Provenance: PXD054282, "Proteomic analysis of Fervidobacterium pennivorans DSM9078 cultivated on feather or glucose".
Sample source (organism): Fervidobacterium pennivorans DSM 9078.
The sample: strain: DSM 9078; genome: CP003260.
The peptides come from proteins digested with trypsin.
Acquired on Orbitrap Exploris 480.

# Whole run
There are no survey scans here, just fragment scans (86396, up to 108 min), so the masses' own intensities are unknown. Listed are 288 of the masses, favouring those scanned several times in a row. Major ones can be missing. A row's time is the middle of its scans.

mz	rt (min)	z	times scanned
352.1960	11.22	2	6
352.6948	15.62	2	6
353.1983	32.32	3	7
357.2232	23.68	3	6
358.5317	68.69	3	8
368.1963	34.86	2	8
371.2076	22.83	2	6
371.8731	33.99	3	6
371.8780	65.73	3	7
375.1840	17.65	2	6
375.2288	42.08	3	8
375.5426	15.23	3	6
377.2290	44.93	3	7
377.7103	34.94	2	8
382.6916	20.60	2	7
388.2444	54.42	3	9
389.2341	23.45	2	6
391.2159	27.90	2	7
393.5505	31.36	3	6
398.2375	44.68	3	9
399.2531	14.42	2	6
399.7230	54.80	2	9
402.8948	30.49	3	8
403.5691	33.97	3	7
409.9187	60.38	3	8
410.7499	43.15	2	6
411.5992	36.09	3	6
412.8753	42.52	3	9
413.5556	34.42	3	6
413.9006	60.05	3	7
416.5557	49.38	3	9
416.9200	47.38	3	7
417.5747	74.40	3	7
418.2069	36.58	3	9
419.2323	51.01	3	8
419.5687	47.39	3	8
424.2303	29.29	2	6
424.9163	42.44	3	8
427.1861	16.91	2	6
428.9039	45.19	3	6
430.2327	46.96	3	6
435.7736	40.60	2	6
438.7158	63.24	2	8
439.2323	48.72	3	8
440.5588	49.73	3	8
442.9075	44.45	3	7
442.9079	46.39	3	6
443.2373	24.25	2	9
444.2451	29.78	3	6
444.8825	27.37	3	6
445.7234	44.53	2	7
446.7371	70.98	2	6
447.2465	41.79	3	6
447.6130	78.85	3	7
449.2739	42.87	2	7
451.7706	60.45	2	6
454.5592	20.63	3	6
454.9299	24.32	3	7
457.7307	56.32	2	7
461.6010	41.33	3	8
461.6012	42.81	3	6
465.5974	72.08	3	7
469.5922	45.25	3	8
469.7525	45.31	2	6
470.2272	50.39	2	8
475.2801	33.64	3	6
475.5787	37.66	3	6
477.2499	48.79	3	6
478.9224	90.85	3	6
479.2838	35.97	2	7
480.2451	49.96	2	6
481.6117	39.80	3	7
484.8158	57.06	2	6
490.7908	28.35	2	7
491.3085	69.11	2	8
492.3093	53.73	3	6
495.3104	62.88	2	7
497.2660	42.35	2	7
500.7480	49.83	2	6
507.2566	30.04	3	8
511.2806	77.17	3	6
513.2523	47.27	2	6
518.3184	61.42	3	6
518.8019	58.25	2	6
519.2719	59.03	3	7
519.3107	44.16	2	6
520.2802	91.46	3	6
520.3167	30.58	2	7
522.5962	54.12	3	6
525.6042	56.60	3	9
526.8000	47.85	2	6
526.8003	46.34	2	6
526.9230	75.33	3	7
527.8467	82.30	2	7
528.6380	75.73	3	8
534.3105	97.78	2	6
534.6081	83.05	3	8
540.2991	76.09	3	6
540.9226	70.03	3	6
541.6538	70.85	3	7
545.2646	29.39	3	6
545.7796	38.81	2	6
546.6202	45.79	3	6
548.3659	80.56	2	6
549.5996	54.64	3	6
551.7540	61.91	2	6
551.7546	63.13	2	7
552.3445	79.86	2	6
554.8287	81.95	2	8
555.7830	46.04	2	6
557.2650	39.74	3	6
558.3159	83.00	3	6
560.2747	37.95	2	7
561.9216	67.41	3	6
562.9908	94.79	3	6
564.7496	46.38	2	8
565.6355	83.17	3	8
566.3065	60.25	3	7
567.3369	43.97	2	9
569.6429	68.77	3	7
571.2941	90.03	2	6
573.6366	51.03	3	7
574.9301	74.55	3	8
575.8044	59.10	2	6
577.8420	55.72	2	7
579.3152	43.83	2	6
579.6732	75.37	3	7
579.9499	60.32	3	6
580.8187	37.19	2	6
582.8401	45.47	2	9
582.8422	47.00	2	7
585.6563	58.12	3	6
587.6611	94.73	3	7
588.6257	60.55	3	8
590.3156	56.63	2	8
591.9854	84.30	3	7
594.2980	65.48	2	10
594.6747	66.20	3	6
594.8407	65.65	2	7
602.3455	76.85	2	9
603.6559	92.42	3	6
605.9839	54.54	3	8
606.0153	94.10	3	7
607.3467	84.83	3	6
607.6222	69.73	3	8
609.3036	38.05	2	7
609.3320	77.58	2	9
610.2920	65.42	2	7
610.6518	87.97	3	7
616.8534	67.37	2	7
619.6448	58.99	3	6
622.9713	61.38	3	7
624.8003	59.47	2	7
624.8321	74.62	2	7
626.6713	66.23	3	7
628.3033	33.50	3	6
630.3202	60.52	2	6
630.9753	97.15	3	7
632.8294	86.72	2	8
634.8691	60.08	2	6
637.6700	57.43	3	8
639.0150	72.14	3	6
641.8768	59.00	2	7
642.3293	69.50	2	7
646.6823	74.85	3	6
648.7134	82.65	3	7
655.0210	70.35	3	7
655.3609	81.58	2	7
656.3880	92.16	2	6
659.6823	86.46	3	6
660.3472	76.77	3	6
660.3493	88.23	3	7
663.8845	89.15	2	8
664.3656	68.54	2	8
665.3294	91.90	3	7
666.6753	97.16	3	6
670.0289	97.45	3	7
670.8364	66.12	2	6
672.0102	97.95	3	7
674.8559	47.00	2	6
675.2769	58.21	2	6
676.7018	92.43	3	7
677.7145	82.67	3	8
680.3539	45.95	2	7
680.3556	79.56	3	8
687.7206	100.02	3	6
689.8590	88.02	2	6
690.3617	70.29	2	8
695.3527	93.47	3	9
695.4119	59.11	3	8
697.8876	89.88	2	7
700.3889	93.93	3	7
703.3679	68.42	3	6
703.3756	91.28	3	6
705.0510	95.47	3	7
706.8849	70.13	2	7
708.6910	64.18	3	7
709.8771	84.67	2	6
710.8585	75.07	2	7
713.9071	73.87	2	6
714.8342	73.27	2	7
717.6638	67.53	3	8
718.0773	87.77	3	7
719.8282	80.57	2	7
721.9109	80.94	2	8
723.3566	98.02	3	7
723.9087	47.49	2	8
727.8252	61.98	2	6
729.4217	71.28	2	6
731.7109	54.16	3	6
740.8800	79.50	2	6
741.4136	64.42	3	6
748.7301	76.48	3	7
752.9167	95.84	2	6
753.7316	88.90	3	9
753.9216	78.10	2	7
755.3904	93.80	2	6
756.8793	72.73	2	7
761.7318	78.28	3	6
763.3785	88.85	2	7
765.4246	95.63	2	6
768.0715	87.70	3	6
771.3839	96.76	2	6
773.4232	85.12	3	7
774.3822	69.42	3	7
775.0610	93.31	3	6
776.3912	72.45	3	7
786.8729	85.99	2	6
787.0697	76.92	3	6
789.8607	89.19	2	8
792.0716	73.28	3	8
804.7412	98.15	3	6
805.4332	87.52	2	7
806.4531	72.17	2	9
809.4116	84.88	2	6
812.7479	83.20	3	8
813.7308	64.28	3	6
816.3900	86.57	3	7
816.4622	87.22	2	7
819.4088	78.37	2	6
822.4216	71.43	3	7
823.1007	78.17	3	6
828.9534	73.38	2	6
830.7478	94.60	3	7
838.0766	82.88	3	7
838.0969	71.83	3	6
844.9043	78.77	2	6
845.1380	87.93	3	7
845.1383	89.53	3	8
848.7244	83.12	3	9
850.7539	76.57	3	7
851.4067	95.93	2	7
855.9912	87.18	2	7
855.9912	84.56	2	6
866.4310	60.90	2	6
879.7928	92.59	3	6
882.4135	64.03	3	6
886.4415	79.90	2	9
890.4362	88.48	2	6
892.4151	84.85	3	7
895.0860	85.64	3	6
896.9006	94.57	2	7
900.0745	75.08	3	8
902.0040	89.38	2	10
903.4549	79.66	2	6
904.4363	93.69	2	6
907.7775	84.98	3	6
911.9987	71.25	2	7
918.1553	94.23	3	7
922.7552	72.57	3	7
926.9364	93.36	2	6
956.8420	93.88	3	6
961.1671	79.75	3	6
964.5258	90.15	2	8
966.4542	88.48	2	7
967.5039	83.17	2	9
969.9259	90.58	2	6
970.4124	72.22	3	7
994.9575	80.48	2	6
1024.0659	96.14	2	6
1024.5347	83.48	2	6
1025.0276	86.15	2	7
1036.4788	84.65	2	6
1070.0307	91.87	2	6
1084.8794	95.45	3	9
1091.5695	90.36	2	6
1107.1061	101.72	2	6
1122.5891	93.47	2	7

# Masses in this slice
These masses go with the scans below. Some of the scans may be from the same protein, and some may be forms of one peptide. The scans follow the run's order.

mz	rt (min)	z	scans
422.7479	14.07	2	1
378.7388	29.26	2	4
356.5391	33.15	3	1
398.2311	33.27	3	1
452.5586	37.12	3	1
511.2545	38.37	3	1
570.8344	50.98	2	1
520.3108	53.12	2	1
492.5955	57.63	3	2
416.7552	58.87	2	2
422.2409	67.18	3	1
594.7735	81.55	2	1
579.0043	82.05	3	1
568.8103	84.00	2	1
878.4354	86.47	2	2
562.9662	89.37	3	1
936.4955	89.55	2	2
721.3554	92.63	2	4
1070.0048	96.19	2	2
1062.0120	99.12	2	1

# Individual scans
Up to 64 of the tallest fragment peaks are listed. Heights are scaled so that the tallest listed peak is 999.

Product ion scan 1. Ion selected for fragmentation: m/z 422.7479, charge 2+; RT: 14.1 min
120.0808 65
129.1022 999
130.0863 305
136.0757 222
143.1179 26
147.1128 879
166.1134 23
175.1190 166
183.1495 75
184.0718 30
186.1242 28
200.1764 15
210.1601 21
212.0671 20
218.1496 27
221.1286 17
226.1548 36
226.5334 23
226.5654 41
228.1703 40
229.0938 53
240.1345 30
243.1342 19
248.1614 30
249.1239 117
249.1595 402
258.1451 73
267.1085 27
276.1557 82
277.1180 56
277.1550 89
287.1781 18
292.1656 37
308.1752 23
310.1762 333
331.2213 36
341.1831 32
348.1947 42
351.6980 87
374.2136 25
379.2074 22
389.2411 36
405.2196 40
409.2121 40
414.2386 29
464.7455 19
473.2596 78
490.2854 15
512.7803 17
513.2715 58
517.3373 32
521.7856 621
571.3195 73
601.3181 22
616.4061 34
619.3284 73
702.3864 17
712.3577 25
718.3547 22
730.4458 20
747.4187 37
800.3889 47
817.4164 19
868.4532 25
Call: NNVKLEK (99%)
Protein: Actin-like ATPase involved in cell division (Ferpe_0455, H9UAQ1)
Peak labels: [(129.1022, "y1-H2O"), (130.0863, "y1-NH3"), (147.1128, "y1"), (212.0671, "b2-NH3"), (229.0938, "b2"), (258.1451, "y2-H2O"), (276.1557, "y2"), (341.1831, "b6-NH3(2+)"), (389.2411, "y3"), (414.2386, "precursor-NH3(2+)"), (517.3373, "y4"), (616.4061, "y5"), (730.4458, "y6")]

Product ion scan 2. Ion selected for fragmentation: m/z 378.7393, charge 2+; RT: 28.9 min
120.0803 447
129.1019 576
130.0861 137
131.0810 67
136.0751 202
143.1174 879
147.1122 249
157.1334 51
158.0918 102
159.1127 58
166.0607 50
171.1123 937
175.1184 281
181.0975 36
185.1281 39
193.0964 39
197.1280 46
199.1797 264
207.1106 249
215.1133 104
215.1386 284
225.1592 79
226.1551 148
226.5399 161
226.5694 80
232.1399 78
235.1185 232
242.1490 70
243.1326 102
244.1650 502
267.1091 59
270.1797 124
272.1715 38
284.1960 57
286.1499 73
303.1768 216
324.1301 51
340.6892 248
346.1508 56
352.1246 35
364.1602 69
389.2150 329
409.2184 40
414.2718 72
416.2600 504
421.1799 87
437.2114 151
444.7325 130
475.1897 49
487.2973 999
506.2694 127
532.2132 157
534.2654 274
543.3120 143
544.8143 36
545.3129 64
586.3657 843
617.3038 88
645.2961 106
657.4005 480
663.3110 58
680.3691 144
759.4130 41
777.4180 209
Call: VAVALAGR (99%)
Protein: Actin-like ATPase involved in cell division (Ferpe_0455, H9UAQ1)
Peak labels: [(143.1174, "a2"), (157.1334, "int(AL-CO)"), (158.0918, "y1-NH3"), (171.1123, "b2"), (175.1184, "y1"), (185.1281, "int(AL)"), (215.1133, "y2-NH3"), (232.1399, "y2"), (242.1490, "int(AVA)"), (270.1797, "b3"), (284.1960, "int(VAL)"), (286.1499, "y3-NH3"), (303.1768, "y3"), (416.2600, "y4"), (487.2973, "y5"), (586.3657, "y6"), (657.4005, "y7")]

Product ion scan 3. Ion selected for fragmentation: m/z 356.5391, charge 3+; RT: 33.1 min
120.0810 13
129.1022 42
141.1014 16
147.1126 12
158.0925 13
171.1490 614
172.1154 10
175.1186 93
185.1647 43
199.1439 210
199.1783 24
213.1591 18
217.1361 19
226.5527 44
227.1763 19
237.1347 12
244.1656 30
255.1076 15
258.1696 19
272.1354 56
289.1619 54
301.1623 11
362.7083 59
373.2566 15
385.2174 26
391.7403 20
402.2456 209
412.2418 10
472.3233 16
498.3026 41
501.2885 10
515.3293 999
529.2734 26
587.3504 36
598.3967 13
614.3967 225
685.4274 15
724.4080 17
Call: MIVHDVVVR (90%)
Protein: Actin-like ATPase involved in cell division (Ferpe_0455, H9UAQ1)
Peak labels: [(158.0925, "y1-NH3"), (175.1186, "y1"), (217.1361, "a2"), (362.7083, "y6(2+)"), (373.2566, "y3"), (412.2418, "y7(2+)"), (472.3233, "y4"), (587.3504, "y5"), (724.4080, "y6")]

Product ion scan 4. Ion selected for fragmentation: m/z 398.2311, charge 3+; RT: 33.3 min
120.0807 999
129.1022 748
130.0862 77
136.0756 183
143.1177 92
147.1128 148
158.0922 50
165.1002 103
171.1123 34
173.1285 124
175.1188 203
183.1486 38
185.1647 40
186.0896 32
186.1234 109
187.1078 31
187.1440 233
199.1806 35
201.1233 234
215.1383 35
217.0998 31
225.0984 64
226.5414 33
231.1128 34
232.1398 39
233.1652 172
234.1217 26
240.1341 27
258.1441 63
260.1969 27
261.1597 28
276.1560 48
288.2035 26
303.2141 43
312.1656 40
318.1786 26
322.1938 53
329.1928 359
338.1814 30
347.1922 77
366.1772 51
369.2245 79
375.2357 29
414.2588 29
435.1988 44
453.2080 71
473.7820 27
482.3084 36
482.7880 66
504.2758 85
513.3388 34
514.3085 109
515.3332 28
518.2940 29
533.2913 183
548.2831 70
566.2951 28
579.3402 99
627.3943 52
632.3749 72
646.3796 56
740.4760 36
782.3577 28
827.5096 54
Call: DIHSLLGKPGR (99%)
Protein: Actin-like ATPase involved in cell division (Ferpe_0455, H9UAQ1)
Peak labels: [(158.0922, "y1-NH3"), (165.1002, "y3(2+)"), (175.1188, "y1"), (201.1233, "a2"), (232.1398, "y2"), (312.1656, "y3-NH3"), (322.1938, "y9(3+)"), (329.1928, "y3"), (338.1814, "a3"), (366.1772, "b3"), (414.2588, "y8(2+)"), (435.1988, "b4-H2O"), (453.2080, "b4"), (473.7820, "y9-H2O(2+)"), (482.7880, "y9(2+)"), (514.3085, "y5"), (548.2831, "b5-H2O"), (566.2951, "b5"), (627.3943, "y6"), (740.4760, "y7"), (827.5096, "y8")]
Probable second peptide in the scan: FLSVAEK (2+), giving y1 147.1128, b2 261.1597, y2 276.1560, y3 347.1922, b5 518.2940, y5 533.2913, y6 646.3796

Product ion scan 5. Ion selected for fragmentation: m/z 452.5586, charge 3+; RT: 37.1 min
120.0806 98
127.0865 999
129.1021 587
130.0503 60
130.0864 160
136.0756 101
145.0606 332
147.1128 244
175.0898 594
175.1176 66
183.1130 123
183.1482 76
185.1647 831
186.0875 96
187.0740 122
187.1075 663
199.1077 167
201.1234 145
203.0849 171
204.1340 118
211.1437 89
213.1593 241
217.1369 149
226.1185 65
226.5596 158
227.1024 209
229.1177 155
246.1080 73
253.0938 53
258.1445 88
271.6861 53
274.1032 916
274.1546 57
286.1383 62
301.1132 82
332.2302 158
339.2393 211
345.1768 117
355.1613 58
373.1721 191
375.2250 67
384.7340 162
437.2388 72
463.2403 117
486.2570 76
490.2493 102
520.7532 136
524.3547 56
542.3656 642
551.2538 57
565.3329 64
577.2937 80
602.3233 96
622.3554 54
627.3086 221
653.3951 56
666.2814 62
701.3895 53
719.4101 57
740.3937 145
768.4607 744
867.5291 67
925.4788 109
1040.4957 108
Call: AMLDGQIHDVEK (99%)
Protein: Actin-like ATPase involved in cell division (Ferpe_0455, H9UAQ1)
Peak labels: [(129.1021, "y1-H2O"), (130.0864, "y1-NH3"), (147.1128, "y1"), (175.0898, "a2"), (203.0849, "b2"), (258.1445, "y2-H2O"), (375.2250, "y3"), (463.2403, "y8(2+)"), (490.2493, "y4"), (520.7532, "y9(2+)"), (577.2937, "y10(2+)"), (627.3086, "y5"), (740.3937, "y6"), (925.4788, "y8"), (1040.4957, "y9")]
Probable second peptide in the scan: IVSGEVPEPLKGK (3+), giving y2 204.1340, b2 213.1593, y3 332.2302, b5 486.2570, y5 542.3656, y7 768.4607, y8 867.5291

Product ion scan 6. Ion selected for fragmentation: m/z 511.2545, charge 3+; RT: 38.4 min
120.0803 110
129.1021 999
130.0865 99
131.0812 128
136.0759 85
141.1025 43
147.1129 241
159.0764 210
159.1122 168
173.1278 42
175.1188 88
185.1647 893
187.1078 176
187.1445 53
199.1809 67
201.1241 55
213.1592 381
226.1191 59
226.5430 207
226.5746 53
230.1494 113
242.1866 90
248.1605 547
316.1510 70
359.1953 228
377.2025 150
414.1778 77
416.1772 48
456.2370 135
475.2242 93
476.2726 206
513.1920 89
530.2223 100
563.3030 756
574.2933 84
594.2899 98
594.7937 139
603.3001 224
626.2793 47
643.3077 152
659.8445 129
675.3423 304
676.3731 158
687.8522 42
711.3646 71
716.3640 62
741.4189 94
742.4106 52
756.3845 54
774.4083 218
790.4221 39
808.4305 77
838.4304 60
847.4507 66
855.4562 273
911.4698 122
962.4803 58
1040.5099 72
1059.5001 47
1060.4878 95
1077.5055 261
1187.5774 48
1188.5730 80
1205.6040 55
Call: TGSVFEHVTVNGER (99%)
Protein: Actin-like ATPase involved in cell division (Ferpe_0455, H9UAQ1)
Peak labels: [(120.0803, "imm(F)"), (131.0812, "a2"), (159.0764, "b2"), (175.1188, "y1"), (456.2370, "y8(2+)"), (475.2242, "y4"), (574.2933, "y5"), (594.2899, "y10(2+)"), (594.7937, "y10(2+) isotope"), (675.3423, "y6"), (774.4083, "y7"), (911.4698, "y8"), (1040.5099, "y9"), (1187.5774, "y10")]
Probable second peptide in the scan: VIIKDDGNISVETK (3+), giving y1 147.1129, b2 213.1592, y2 248.1605, y3 377.2025, y4 476.2726, y5 563.3030, y8 847.4507, b8 855.4562, y9 962.4803, y10 1077.5055, y11 1205.6040

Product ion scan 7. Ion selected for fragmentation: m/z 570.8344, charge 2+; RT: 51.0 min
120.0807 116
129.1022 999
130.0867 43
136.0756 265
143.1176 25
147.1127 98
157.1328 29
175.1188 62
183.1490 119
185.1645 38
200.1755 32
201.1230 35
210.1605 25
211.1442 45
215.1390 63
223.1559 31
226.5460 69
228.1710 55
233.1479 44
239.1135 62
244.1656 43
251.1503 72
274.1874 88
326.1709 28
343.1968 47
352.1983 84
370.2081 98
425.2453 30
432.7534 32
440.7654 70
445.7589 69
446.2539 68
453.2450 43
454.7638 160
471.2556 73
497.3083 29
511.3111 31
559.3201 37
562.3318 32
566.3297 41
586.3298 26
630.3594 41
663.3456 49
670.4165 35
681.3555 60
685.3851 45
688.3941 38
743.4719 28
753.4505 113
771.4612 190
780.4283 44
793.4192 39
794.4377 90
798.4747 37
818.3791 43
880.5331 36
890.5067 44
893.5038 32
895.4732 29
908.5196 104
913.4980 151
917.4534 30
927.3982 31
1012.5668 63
Call: KVDLTITHLT (99%)
Protein: Actin-like ATPase involved in cell division (Ferpe_0455, H9UAQ1)
Peak labels: [(200.1755, "a2"), (210.1605, "b2-H2O"), (211.1442, "b2-NH3"), (215.1390, "y2-H2O"), (228.1710, "b2"), (233.1479, "y2"), (326.1709, "b3-NH3"), (343.1968, "b3"), (352.1983, "y3-H2O"), (370.2081, "y3"), (445.7589, "b8-H2O(2+)"), (446.2539, "b8-NH3(2+)"), (453.2450, "y4-H2O"), (454.7638, "b8(2+)"), (471.2556, "y4"), (566.3297, "y5-H2O"), (670.4165, "b6"), (685.3851, "y6"), (753.4505, "b7-H2O"), (771.4612, "b7"), (798.4747, "y7"), (890.5067, "b8-H2O"), (908.5196, "b8"), (913.4980, "y8"), (1012.5668, "y9")]

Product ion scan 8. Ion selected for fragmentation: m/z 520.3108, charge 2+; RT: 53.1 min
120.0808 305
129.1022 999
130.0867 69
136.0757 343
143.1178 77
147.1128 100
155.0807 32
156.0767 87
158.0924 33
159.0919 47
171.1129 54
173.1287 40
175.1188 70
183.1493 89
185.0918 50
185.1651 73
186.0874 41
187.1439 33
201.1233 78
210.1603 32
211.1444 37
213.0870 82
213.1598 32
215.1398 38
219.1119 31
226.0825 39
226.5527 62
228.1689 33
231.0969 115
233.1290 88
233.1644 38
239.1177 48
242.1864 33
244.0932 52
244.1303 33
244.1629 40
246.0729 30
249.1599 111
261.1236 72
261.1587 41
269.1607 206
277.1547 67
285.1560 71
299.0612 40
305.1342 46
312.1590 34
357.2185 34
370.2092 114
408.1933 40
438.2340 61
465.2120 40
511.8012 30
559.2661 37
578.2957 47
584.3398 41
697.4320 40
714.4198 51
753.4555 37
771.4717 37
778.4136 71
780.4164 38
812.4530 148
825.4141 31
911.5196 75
Against scan 7, the neutral mass is about 101.05 Da lighter. The peaks in common include scan 7's b2. Shifted by that mass: that scan's y3 to 269.1607 (y2 here), y4 to 370.2092 (y3 here), y6 to 584.3398 (y5 here), y7 to 697.4320 (y6 here), y8 to 812.4530 (y7 here).
Call: KVDLTITHL (99%)
Protein: Actin-like ATPase involved in cell division (Ferpe_0455, H9UAQ1)
Peak labels: [(210.1603, "b2-H2O"), (211.1444, "b2-NH3"), (228.1689, "b2"), (269.1607, "y2"), (370.2092, "y3"), (511.8012, "precursor-NH3(2+)"), (584.3398, "y5"), (697.4320, "y6"), (753.4555, "b7-H2O"), (812.4530, "y7"), (911.5196, "y8")]

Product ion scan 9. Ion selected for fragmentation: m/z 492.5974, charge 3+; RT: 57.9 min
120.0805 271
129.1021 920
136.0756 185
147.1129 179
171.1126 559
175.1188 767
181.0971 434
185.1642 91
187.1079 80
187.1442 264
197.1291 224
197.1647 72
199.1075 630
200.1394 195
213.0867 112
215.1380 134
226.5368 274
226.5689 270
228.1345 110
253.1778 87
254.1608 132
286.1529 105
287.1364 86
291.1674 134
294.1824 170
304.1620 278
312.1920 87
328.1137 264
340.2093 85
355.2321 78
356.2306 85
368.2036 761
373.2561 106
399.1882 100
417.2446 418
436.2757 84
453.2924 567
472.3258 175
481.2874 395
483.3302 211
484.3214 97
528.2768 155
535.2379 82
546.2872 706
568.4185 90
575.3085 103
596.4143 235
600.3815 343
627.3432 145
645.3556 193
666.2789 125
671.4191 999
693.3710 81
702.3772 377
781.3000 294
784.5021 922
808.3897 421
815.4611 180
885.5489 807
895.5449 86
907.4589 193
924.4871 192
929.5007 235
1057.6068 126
Call: KIAGLLVDMDESGK (90%)
Protein: Actin-like ATPase involved in cell division (Ferpe_0455, H9UAQ1)
Peak labels: [(129.1021, "y1-H2O"), (147.1129, "y1"), (187.1079, "y2-NH3"), (291.1674, "y3"), (483.3302, "b5"), (535.2379, "y5"), (568.4185, "a6"), (596.4143, "b6"), (666.2789, "y6"), (781.3000, "y7")]

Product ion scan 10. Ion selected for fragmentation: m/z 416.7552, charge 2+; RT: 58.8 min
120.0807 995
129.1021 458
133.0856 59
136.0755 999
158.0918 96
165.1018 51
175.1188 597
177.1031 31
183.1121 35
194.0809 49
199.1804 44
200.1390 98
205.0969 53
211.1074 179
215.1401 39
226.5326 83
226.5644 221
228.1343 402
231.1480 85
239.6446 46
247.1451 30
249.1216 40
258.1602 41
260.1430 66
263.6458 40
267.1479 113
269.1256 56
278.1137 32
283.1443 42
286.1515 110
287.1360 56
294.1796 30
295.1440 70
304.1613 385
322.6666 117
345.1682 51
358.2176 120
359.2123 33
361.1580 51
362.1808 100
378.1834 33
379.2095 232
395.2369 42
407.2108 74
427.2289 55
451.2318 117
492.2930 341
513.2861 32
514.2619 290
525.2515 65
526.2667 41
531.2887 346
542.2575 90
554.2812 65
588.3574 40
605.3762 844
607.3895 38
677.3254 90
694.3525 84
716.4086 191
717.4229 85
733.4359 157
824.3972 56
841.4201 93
Call: VQLIGFR (99%)
Protein: Actin-like ATPase involved in cell division (Ferpe_0455, H9UAQ1)
Peak labels: [(120.0807, "imm(F)"), (158.0918, "y1-NH3"), (175.1188, "y1"), (177.1031, "int(GF-CO)"), (200.1390, "a2"), (205.0969, "int(GF)"), (211.1074, "b2-NH3"), (228.1343, "b2"), (362.1808, "y3-NH3"), (379.2095, "y3"), (492.2930, "y4"), (605.3762, "y5"), (716.4086, "y6-NH3"), (733.4359, "y6")]
Probable second peptide in the scan: MKFFYNLER (3+), giving b2 260.1430, y2 304.1613, b3 407.2108, y4 531.2887, b4 554.2812, y5 694.3525, y6 841.4201

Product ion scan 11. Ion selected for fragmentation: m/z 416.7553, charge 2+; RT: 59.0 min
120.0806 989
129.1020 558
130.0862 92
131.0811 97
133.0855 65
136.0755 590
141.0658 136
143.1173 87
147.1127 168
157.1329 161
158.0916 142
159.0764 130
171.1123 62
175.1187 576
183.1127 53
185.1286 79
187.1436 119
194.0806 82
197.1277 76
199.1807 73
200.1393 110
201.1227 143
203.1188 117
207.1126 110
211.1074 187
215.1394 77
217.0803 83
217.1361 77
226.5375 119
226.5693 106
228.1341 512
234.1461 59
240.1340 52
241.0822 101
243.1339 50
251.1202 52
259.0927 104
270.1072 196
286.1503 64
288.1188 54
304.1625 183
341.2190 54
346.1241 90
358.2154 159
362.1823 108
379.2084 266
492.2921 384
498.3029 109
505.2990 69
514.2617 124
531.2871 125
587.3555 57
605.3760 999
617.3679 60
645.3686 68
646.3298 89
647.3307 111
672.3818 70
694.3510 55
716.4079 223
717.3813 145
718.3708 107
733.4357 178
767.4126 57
Same precursor as scan 10 and at about the same time. The peaks in common include scan 10's b2, y1, y3, y4, y5 and y6.
Call: VQLIGFR (99%)
Protein: Actin-like ATPase involved in cell division (Ferpe_0455, H9UAQ1)
Peak labels: [(120.0806, "imm(F)"), (143.1173, "int(IG-CO)"), (158.0916, "y1-NH3"), (171.1123, "int(IG)"), (175.1187, "y1"), (200.1393, "a2"), (211.1074, "b2-NH3"), (228.1341, "b2"), (341.2190, "b3"), (362.1823, "y3-NH3"), (379.2084, "y3"), (492.2921, "y4"), (605.3760, "y5"), (716.4079, "y6-NH3"), (733.4357, "y6")]

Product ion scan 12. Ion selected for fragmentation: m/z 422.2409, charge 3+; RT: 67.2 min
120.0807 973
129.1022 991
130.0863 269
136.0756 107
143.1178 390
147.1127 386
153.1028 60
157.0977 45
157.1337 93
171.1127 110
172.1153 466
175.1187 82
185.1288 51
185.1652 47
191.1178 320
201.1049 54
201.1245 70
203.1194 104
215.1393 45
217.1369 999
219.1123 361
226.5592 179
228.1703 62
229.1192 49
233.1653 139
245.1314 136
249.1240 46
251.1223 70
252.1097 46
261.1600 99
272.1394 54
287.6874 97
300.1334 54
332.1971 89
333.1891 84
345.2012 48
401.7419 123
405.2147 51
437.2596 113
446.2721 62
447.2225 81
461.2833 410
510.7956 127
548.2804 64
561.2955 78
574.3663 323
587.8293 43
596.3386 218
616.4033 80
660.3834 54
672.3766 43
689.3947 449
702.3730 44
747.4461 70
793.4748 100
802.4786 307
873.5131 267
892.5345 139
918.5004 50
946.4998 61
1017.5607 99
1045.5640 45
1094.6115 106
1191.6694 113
Call: MIFALDIGTRK (99%)
Protein: Actin-like ATPase involved in cell division (Ferpe_0455, H9UAQ1)
Peak labels: [(120.0807, "imm(F)"), (129.1022, "y1-H2O"), (130.0863, "y1-NH3"), (143.1178, "int(IG-CO)"), (147.1127, "y1"), (157.1337, "int(AL-CO)"), (171.1127, "int(IG)"), (185.1288, "int(AL)"), (191.1178, "int(FA-CO)"), (201.1245, "int(LD-CO)"), (217.1369, "a2"), (219.1123, "int(FA)"), (229.1192, "int(LD)"), (233.1653, "int(IF-CO)"), (245.1314, "b2"), (261.1600, "int(IF)"), (287.6874, "y5(2+)"), (332.1971, "int(IFA)"), (345.2012, "y6(2+)"), (401.7419, "y7(2+)"), (437.2596, "y8(2+)"), (447.2225, "int(FALD)"), (461.2833, "y4"), (510.7956, "y9(2+)"), (574.3663, "y5"), (689.3947, "y6"), (802.4786, "y7"), (873.5131, "y8")]

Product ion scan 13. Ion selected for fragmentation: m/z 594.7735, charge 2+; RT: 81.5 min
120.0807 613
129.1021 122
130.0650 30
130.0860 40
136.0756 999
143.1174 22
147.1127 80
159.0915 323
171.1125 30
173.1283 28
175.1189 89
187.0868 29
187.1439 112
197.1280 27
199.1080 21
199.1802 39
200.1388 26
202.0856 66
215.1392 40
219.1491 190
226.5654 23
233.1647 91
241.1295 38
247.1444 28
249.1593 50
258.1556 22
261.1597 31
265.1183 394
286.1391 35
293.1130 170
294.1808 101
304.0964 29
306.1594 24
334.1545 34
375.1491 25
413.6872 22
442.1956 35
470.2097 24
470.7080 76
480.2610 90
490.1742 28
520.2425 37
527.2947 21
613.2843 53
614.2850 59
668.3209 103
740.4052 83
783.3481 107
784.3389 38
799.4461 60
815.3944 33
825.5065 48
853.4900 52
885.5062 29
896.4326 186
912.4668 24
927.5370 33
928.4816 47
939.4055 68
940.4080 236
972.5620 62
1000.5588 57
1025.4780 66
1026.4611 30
Call: YELDGMWFK (99%)
Protein: Actin-like ATPase involved in cell division (Ferpe_0455, H9UAQ1)
Peak labels: [(120.0807, "imm(F)"), (129.1021, "y1-H2O"), (130.0860, "y1-NH3"), (136.0756, "imm(Y)"), (147.1127, "y1"), (159.0915, "imm(W)"), (265.1183, "a2"), (286.1391, "int(LDG)"), (293.1130, "b2"), (294.1808, "y2"), (304.0964, "int(DGM)"), (306.1594, "int(WF-CO)"), (334.1545, "int(WF)"), (375.1491, "int(GMW)"), (480.2610, "y3"), (490.1742, "int(DGMW)"), (668.3209, "y5"), (783.3481, "y6"), (896.4326, "y7"), (1025.4780, "y8")]

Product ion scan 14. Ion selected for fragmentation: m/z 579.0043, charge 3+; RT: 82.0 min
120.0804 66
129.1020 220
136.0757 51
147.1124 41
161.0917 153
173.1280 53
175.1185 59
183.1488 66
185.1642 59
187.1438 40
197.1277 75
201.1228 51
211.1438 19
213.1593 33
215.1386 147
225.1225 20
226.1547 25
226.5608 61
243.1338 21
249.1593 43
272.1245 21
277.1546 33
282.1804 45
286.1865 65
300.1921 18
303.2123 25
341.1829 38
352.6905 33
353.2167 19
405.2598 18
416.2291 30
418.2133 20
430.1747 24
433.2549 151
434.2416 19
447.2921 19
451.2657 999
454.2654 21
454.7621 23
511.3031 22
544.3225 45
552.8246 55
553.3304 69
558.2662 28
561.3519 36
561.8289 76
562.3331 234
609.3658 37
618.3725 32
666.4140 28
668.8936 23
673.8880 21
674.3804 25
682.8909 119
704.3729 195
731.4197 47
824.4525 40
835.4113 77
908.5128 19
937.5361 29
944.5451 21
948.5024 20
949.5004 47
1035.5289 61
Call: KVDLTITHLTLEPIAA (90%)
Protein: Actin-like ATPase involved in cell division (Ferpe_0455, H9UAQ1)
Peak labels: [(161.0917, "y2"), (211.1438, "b2-NH3"), (353.2167, "y4-H2O"), (454.7621, "b8(2+)"), (511.3031, "b9(2+)"), (552.8246, "b10-H2O(2+)"), (553.3304, "b10-H2O(2+) isotope"), (561.8289, "b10(2+)"), (609.3658, "b11-H2O(2+)"), (618.3725, "b11(2+)"), (673.8880, "b12-H2O(2+)"), (674.3804, "b12-NH3(2+)"), (682.8909, "b12(2+)"), (731.4197, "b13(2+)"), (908.5128, "b8")]

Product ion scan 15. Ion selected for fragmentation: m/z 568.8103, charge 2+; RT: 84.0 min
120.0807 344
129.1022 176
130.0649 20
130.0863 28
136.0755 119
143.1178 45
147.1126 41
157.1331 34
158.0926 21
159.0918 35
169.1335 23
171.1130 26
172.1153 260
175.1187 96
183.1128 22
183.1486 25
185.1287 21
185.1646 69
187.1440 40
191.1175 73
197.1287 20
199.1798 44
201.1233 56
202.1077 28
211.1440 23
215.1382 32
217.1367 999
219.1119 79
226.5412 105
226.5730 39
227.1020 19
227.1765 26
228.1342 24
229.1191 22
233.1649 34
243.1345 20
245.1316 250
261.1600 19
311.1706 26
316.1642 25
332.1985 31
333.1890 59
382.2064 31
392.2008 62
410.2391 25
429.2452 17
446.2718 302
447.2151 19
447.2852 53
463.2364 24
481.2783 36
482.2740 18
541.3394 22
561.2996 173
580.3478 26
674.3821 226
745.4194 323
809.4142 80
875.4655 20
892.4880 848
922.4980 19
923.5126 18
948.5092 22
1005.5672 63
Relative to scan 12, the neutral mass is about 128.09 Da lighter. Recurring here: that scan's b2. Shifted by that mass: that scan's y4 to 333.1890 (y3 here), y5 to 446.2718 (y4 here), y6 to 561.2996 (y5 here), y7 to 674.3821 (y6 here), y8 to 745.4194 (y7 here).
Call: MIFALDIGTR (99%)
Protein: Actin-like ATPase involved in cell division (Ferpe_0455, H9UAQ1)
Peak labels: [(120.0807, "imm(F)"), (143.1178, "int(IG-CO)"), (157.1331, "int(AL-CO)"), (158.0926, "y1-NH3"), (171.1130, "int(IG)"), (175.1187, "y1"), (185.1287, "int(AL)"), (191.1175, "int(FA-CO)"), (201.1233, "int(LD-CO)"), (217.1367, "a2"), (219.1119, "int(FA)"), (229.1191, "int(LD)"), (233.1649, "int(IF-CO)"), (245.1316, "b2"), (261.1600, "int(IF)"), (316.1642, "y3-NH3"), (332.1985, "int(IFA)"), (333.1890, "y3"), (392.2008, "b3"), (429.2452, "y4-NH3"), (446.2718, "y4"), (463.2364, "b4"), (561.2996, "y5"), (674.3821, "y6"), (745.4194, "y7"), (875.4655, "y8-NH3"), (892.4880, "y8"), (1005.5672, "y9")]

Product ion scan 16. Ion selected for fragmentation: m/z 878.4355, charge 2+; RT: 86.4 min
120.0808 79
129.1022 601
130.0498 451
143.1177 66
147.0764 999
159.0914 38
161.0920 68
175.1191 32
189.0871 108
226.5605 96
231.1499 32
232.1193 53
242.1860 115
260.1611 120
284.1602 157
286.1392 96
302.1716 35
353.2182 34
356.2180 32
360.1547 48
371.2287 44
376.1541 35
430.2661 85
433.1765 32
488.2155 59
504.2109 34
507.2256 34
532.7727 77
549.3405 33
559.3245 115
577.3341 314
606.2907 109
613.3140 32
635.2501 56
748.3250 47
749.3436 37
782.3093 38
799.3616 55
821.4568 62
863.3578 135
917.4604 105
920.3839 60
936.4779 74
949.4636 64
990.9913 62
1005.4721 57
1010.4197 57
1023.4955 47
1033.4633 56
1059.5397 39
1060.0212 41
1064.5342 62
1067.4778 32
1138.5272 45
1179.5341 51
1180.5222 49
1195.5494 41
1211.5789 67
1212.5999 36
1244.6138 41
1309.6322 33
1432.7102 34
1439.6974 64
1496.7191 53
Call: TSIKFPFDQM[Oxidation]LDGIQ (99%)
Protein: ABC-type dipeptide transport system, periplasmic component (Ferpe_1462, H9UDD8)
Peak labels: [(120.0808, "imm(F)"), (130.0498, "y1-NH3"), (147.0764, "y1"), (161.0920, "a2"), (189.0871, "b2"), (242.1860, "int(IK)"), (260.1611, "y2"), (284.1602, "b3-H2O"), (286.1392, "int(LDG)"), (302.1716, "b3"), (360.1547, "int(PFD)"), (376.1541, "int(M[Oxidation]LD)"), (430.2661, "b4"), (433.1765, "int(M[Oxidation]LDG)"), (488.2155, "int(PFDQ)"), (504.2109, "int(DQM[Oxidation]L)"), (507.2256, "int(FPFD)"), (532.7727, "b9(2+)"), (549.3405, "a5"), (559.3245, "b5-H2O"), (577.3341, "b5"), (606.2907, "b10(2+)"), (635.2501, "int(PFDQM[Oxidation])"), (821.4568, "b7"), (936.4779, "b8"), (1064.5342, "b9"), (1179.5341, "y10"), (1211.5789, "b10"), (1432.7102, "b13-CH4SO"), (1439.6974, "b12"), (1496.7191, "b13")]

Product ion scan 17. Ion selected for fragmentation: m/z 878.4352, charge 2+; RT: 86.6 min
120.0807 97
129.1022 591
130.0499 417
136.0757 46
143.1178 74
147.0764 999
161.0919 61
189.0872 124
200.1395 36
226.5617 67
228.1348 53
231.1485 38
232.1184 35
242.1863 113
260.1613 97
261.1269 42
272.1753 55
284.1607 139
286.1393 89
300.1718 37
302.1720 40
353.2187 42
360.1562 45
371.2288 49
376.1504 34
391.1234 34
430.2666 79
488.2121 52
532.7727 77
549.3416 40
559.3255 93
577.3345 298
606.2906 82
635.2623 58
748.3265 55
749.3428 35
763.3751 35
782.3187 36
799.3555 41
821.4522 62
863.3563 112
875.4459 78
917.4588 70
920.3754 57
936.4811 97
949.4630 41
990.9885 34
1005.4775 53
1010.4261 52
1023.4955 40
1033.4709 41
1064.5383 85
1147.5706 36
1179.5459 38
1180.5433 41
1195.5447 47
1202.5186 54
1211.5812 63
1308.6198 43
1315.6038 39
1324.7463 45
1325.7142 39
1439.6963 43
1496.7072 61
Same precursor as scan 16 and at about the same time. Shared peaks include that scan's b9(2+), b10, b10(2+), b12, b13, y1, y2 and y10.
Call: TSIKFPFDQM[Oxidation]LDGIQ (99%)
Protein: ABC-type dipeptide transport system, periplasmic component (Ferpe_1462, H9UDD8)
Peak labels: [(120.0807, "imm(F)"), (130.0499, "y1-NH3"), (147.0764, "y1"), (161.0919, "a2"), (189.0872, "b2"), (242.1863, "int(IK)"), (260.1613, "y2"), (261.1269, "int(M[Oxidation]L)"), (284.1607, "b3-H2O"), (286.1393, "int(LDG)"), (302.1720, "b3"), (360.1562, "int(PFD)"), (430.2666, "b4"), (488.2121, "int(PFDQ)"), (532.7727, "b9(2+)"), (549.3416, "a5"), (559.3255, "b5-H2O"), (577.3345, "b5"), (606.2906, "b10(2+)"), (821.4522, "b7"), (936.4811, "b8"), (1064.5383, "b9"), (1147.5706, "b10-CH4SO"), (1179.5459, "y10"), (1180.5433, "y10 isotope"), (1211.5812, "b10"), (1439.6963, "b12"), (1496.7072, "b13")]

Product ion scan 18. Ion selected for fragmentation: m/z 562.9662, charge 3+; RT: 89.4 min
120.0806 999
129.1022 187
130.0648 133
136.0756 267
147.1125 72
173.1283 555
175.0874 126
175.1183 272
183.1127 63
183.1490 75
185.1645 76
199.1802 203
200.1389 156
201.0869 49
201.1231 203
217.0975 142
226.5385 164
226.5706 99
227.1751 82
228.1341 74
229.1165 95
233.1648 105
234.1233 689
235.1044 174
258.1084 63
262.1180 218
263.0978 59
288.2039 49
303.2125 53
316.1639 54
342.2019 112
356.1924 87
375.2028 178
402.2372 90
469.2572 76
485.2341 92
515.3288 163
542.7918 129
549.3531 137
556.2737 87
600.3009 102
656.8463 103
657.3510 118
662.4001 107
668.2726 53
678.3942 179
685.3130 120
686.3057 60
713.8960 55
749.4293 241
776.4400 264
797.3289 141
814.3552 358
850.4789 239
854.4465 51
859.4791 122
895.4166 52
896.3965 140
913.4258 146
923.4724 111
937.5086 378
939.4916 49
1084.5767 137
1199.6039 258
Call: NFLLDFSTAEFVKR (99%)
Protein: Actin-like ATPase involved in cell division (Ferpe_0455, H9UAQ1)
Peak labels: [(120.0806, "imm(F)"), (175.1183, "y1"), (199.1802, "int(LL-CO)"), (201.0869, "int(AE)"), (201.1231, "int(LD-CO)"), (227.1751, "int(LL)"), (229.1165, "int(LD)"), (234.1233, "a2"), (262.1180, "b2"), (303.2125, "y2"), (342.2019, "int(LLD)"), (375.2028, "b3"), (469.2572, "y8(2+)"), (542.7918, "y9(2+)"), (549.3531, "y4"), (600.3009, "y10(2+)"), (656.8463, "y11(2+)"), (657.3510, "y11(2+) isotope"), (678.3942, "y5"), (749.4293, "y6"), (850.4789, "y7"), (937.5086, "y8"), (1084.5767, "y9"), (1199.6039, "y10")]

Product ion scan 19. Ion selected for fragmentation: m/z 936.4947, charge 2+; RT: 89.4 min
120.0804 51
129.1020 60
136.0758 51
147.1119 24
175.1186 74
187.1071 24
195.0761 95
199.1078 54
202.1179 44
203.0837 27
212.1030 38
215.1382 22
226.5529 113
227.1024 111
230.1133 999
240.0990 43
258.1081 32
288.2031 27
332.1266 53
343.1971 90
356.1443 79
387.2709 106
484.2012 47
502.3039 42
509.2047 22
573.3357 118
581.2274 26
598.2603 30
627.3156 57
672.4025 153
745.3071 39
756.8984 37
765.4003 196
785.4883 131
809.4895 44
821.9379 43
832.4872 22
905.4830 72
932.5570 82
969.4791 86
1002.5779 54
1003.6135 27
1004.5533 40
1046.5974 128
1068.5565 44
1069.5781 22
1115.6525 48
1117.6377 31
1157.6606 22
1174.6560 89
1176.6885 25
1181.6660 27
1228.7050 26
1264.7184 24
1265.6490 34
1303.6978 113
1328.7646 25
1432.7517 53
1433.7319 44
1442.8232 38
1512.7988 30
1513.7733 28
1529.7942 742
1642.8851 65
Call: TQIPEEQNFIVADVLR (99%)
Protein: Actin-like ATPase involved in cell division (Ferpe_0455, H9UAQ1)
Peak labels: [(120.0804, "imm(F)"), (175.1186, "y1"), (199.1078, "int(PE-CO)"), (202.1179, "a2"), (212.1030, "b2-H2O"), (227.1024, "int(PE)"), (230.1133, "b2"), (240.0990, "int(EQ-H2O)"), (258.1081, "int(EQ)"), (288.2031, "y2"), (343.1971, "b3"), (356.1443, "int(PEE)"), (387.2709, "y3"), (484.2012, "int(PEEQ)"), (573.3357, "y5"), (672.4025, "y6"), (765.4003, "y13(2+)"), (785.4883, "y7"), (821.9379, "y14(2+)"), (932.5570, "y8"), (1046.5974, "y9"), (1174.6560, "y10"), (1303.6978, "y11"), (1432.7517, "y12"), (1529.7942, "y13"), (1642.8851, "y14")]

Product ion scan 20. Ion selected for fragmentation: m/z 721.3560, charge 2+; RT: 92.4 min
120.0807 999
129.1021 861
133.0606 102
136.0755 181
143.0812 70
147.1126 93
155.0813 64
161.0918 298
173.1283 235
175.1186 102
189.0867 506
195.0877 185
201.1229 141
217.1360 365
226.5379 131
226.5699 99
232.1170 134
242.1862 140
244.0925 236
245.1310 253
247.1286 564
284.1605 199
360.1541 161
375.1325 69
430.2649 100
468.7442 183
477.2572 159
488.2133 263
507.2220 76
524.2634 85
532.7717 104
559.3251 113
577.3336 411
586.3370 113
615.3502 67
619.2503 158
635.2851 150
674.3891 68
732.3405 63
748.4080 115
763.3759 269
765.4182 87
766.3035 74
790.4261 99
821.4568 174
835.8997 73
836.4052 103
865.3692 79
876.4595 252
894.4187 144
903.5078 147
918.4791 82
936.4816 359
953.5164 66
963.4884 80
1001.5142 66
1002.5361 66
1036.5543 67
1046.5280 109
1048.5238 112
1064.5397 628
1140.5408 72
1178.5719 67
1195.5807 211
Relative to scan 17, this peptide measures about 314.16 Da lighter. The peaks in common include scan 17's b2, b4, b5, b7, b8, b9 and b9(2+). Shifted by that mass: scan 17's y10 to 865.3692 (y7 here).
Call: TSIKFPFDQMLD (99%)
Protein: ABC-type dipeptide transport system, periplasmic component (Ferpe_1462, H9UDD8)
Peak labels: [(120.0807, "imm(F)"), (161.0918, "a2"), (173.1283, "int(SI-CO)"), (189.0867, "b2"), (201.1229, "int(SI)"), (217.1360, "int(ML-CO)"), (242.1862, "int(IK)"), (244.0925, "int(DQ)"), (245.1310, "int(ML)"), (247.1286, "y2"), (284.1605, "b3-H2O"), (360.1541, "y3-H2O"), (375.1325, "int(DQM)"), (430.2649, "b4"), (468.7442, "b8(2+)"), (488.2133, "y4-H2O"), (507.2220, "int(FPFD)"), (524.2634, "b9-NH3(2+)"), (532.7717, "b9(2+)"), (559.3251, "b5-H2O"), (577.3336, "b5"), (619.2503, "int(PFDQM)"), (674.3891, "b6"), (732.3405, "int(PFDQML)"), (821.4568, "b7"), (865.3692, "y7"), (918.4791, "b8-H2O"), (936.4816, "b8"), (1046.5280, "b9-H2O"), (1064.5397, "b9"), (1140.5408, "y9"), (1195.5807, "b10")]

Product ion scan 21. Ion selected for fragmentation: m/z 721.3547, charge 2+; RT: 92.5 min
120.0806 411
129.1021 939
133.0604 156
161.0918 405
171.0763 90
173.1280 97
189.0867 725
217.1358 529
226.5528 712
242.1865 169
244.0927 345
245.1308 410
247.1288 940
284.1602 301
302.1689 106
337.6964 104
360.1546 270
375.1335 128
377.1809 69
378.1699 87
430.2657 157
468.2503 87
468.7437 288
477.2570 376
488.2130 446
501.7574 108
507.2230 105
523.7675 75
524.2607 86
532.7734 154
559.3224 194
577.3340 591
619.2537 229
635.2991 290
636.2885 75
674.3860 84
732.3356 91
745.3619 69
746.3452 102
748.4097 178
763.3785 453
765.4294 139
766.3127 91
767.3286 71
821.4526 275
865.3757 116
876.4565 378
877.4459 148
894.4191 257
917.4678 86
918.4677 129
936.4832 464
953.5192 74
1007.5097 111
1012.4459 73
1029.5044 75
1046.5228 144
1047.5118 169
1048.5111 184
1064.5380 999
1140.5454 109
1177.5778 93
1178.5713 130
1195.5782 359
The same precursor as scan 20 and at about the same time. Recurring here: scan 20's b8, b8(2+), b9, b9(2+), b10, y2, y7 and y9.
Call: TSIKFPFDQMLD (99%)
Protein: ABC-type dipeptide transport system, periplasmic component (Ferpe_1462, H9UDD8)
Peak labels: [(120.0806, "imm(F)"), (161.0918, "a2"), (171.0763, "b2-H2O"), (189.0867, "b2"), (217.1358, "int(ML-CO)"), (242.1865, "int(IK)"), (244.0927, "int(DQ)"), (245.1308, "int(ML)"), (247.1288, "y2"), (284.1602, "b3-H2O"), (302.1689, "b3"), (337.6964, "b6(2+)"), (360.1546, "y3-H2O"), (375.1335, "int(DQM)"), (378.1699, "y3"), (430.2657, "b4"), (468.7437, "b8(2+)"), (488.2130, "y4-H2O"), (507.2230, "int(FPFD)"), (523.7675, "b9-H2O(2+)"), (524.2607, "b9-NH3(2+)"), (532.7734, "b9(2+)"), (559.3224, "b5-H2O"), (577.3340, "b5"), (619.2537, "int(PFDQM)"), (674.3860, "b6"), (732.3356, "int(PFDQML)"), (821.4526, "b7"), (865.3757, "y7"), (918.4677, "b8-H2O"), (936.4832, "b8"), (1012.4459, "y8"), (1046.5228, "b9-H2O"), (1047.5118, "b9-NH3"), (1048.5111, "b9-NH3 isotope"), (1064.5380, "b9"), (1140.5454, "y9"), (1177.5778, "b10-H2O"), (1178.5713, "b10-H2O isotope"), (1195.5782, "b10")]

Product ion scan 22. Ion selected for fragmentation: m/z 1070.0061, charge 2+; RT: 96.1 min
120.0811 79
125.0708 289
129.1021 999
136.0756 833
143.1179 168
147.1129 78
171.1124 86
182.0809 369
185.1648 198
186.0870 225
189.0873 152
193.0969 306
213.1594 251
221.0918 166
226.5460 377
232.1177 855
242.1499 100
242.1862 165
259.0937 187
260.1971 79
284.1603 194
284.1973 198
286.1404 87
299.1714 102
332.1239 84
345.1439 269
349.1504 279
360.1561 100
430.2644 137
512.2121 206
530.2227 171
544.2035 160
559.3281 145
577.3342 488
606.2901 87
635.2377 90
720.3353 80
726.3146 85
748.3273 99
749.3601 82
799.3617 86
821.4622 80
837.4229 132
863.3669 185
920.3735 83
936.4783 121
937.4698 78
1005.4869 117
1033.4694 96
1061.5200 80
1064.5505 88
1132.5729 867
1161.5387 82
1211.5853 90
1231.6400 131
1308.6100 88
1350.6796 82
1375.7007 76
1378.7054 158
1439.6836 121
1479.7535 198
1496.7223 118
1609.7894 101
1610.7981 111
Against scan 16, this peptide measures about 383.14 Da heavier. Shared peaks include scan 16's b5, b7, b8, b9, b10, b10(2+), b12 and b13. Shifted by that mass: that scan's y1 to 530.2227 (y4 here).
Call: TSIKFPFDQM[Oxidation]LDGIQGYY (99%)
Protein: ABC-type dipeptide transport system, periplasmic component (Ferpe_1462, H9UDD8)
Peak labels: [(120.0811, "imm(F)"), (136.0756, "imm(Y)"), (182.0809, "y1"), (189.0873, "b2"), (284.1603, "b3-H2O"), (286.1404, "int(LDG)"), (299.1714, "int(GIQ)"), (345.1439, "y2"), (349.1504, "int(QGY)"), (360.1561, "int(PFD)"), (430.2644, "b4"), (512.2121, "y4-H2O"), (530.2227, "y4"), (559.3281, "b5-H2O"), (577.3342, "b5"), (606.2901, "b10(2+)"), (748.3273, "int(PFDQM[Oxidation]L)"), (821.4622, "b7"), (936.4783, "b8"), (1064.5505, "b9"), (1211.5853, "b10"), (1439.6836, "b12"), (1496.7223, "b13"), (1609.7894, "b14"), (1610.7981, "b14 isotope")]

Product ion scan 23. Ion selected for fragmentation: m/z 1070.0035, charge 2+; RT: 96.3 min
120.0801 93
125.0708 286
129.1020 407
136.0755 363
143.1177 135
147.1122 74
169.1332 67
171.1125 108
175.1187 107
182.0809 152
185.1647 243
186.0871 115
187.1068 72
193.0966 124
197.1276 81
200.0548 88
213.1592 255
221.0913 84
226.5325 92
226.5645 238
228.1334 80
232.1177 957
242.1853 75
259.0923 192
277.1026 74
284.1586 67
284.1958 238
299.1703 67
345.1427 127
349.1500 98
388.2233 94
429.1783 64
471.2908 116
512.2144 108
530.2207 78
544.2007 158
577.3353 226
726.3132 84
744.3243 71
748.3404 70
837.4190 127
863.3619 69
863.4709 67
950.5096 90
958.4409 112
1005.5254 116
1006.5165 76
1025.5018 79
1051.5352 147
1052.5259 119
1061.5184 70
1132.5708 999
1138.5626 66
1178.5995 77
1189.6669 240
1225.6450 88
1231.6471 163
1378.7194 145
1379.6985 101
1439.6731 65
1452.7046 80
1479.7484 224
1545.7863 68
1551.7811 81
The same precursor as scan 22 and at about the same time. Shared peaks include that scan's b5, b12, y1, y2 and y4.
Call: TSIKFPFDQM[Oxidation]LDGIQGYY (75%); alternatively another sequence or form (25%)
Protein: ABC-type dipeptide transport system, periplasmic component (Ferpe_1462, H9UDD8), if the peptide is right
Peak labels: [(120.0801, "imm(F)"), (136.0755, "imm(Y)"), (182.0809, "y1"), (284.1586, "b3-H2O"), (345.1427, "y2"), (512.2144, "y4-H2O"), (530.2207, "y4"), (577.3353, "b5"), (1439.6731, "b12"), (1545.7863, "b14-CH4SO")]

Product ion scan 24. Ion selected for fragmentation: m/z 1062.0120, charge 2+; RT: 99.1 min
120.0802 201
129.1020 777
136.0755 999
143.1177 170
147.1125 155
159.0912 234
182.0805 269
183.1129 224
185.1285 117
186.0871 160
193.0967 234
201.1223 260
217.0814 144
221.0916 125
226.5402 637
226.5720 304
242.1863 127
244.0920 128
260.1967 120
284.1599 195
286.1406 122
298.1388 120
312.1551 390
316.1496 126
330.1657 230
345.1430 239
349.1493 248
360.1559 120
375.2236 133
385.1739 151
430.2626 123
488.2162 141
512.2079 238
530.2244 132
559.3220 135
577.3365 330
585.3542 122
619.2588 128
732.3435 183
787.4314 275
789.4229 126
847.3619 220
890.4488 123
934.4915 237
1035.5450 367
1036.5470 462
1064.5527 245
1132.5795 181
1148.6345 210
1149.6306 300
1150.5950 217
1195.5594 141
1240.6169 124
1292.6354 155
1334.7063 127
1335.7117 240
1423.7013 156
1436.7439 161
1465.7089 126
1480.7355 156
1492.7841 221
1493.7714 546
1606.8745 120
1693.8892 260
Against scan 22, the neutral mass is about 15.99 Da lighter. The peaks in common include scan 22's b4, b5, b9, y1, y2 and y4. Moved by the same mass: scan 22's b12 to 1423.7013, b13 to 1480.7355.
Call: TSIKFPFDQMLDGIQGYY (99%)
Protein: ABC-type dipeptide transport system, periplasmic component (Ferpe_1462, H9UDD8)
Peak labels: [(120.0802, "imm(F)"), (136.0755, "imm(Y)"), (182.0805, "y1"), (284.1599, "b3-H2O"), (286.1406, "int(LDG)"), (345.1430, "y2"), (349.1493, "int(QGY)"), (360.1559, "int(PFD)"), (430.2626, "b4"), (488.2162, "int(PFDQ)"), (530.2244, "y4"), (559.3220, "b5-H2O"), (577.3365, "b5"), (619.2588, "int(PFDQM)"), (732.3435, "b13-NH3(2+)"), (1036.5470, "a9"), (1064.5527, "b9"), (1195.5594, "b10"), (1423.7013, "b12"), (1480.7355, "b13")]

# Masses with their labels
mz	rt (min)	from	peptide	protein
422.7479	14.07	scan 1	NNVKLEK	Actin-like ATPase involved in cell division (H9UAQ1)
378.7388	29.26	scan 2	VAVALAGR	Actin-like ATPase involved in cell division (H9UAQ1)
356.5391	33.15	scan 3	MIVHDVVVR	Actin-like ATPase involved in cell division (H9UAQ1)
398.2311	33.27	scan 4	DIHSLLGKPGR	Actin-like ATPase involved in cell division (H9UAQ1)
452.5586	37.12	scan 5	AMLDGQIHDVEK	Actin-like ATPase involved in cell division (H9UAQ1)
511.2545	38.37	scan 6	TGSVFEHVTVNGER	Actin-like ATPase involved in cell division (H9UAQ1)
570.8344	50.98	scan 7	KVDLTITHLT	Actin-like ATPase involved in cell division (H9UAQ1)
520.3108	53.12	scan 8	KVDLTITHL	Actin-like ATPase involved in cell division (H9UAQ1)
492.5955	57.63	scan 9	KIAGLLVDMDESGK	Actin-like ATPase involved in cell division (H9UAQ1)
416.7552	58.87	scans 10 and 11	VQLIGFR	Actin-like ATPase involved in cell division (H9UAQ1)
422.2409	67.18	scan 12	MIFALDIGTRK	Actin-like ATPase involved in cell division (H9UAQ1)
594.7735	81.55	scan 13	YELDGMWFK	Actin-like ATPase involved in cell division (H9UAQ1)
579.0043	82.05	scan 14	KVDLTITHLTLEPIAA	Actin-like ATPase involved in cell division (H9UAQ1)
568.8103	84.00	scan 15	MIFALDIGTR	Actin-like ATPase involved in cell division (H9UAQ1)
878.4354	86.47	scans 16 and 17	TSIKFPFDQM[Oxidation]LDGIQ	ABC-type dipeptide transport system, periplasmic component (H9UDD8)
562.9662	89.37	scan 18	NFLLDFSTAEFVKR	Actin-like ATPase involved in cell division (H9UAQ1)
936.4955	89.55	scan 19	TQIPEEQNFIVADVLR	Actin-like ATPase involved in cell division (H9UAQ1)
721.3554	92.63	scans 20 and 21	TSIKFPFDQMLD	ABC-type dipeptide transport system, periplasmic component (H9UDD8)
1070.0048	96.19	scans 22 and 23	TSIKFPFDQM[Oxidation]LDGIQGYY	ABC-type dipeptide transport system, periplasmic component (H9UDD8)
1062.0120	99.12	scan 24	TSIKFPFDQMLDGIQGYY	ABC-type dipeptide transport system, periplasmic component (H9UDD8)

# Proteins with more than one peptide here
- Scans 1, 2, 3, 4, 5, 6, 7, 8, 9, 10, 11, 12, 13, 14, 15, 18 and 19: 16 peptides of Actin-like ATPase involved in cell division (Ferpe_0455, H9UAQ1). These scans cover residues 1-33, 39-50, 66-80, 133-141, 174-189, 243-256, 374-394, 409-419 and 638-653 of its 703 residues.
- Scans 16, 17, 20, 21, 22 and 24: 3 peptides of ABC-type dipeptide transport system, periplasmic component (Ferpe_1462, H9UDD8). These scans cover residues 577-594 of its 604 residues. Scan 23 may belong here too.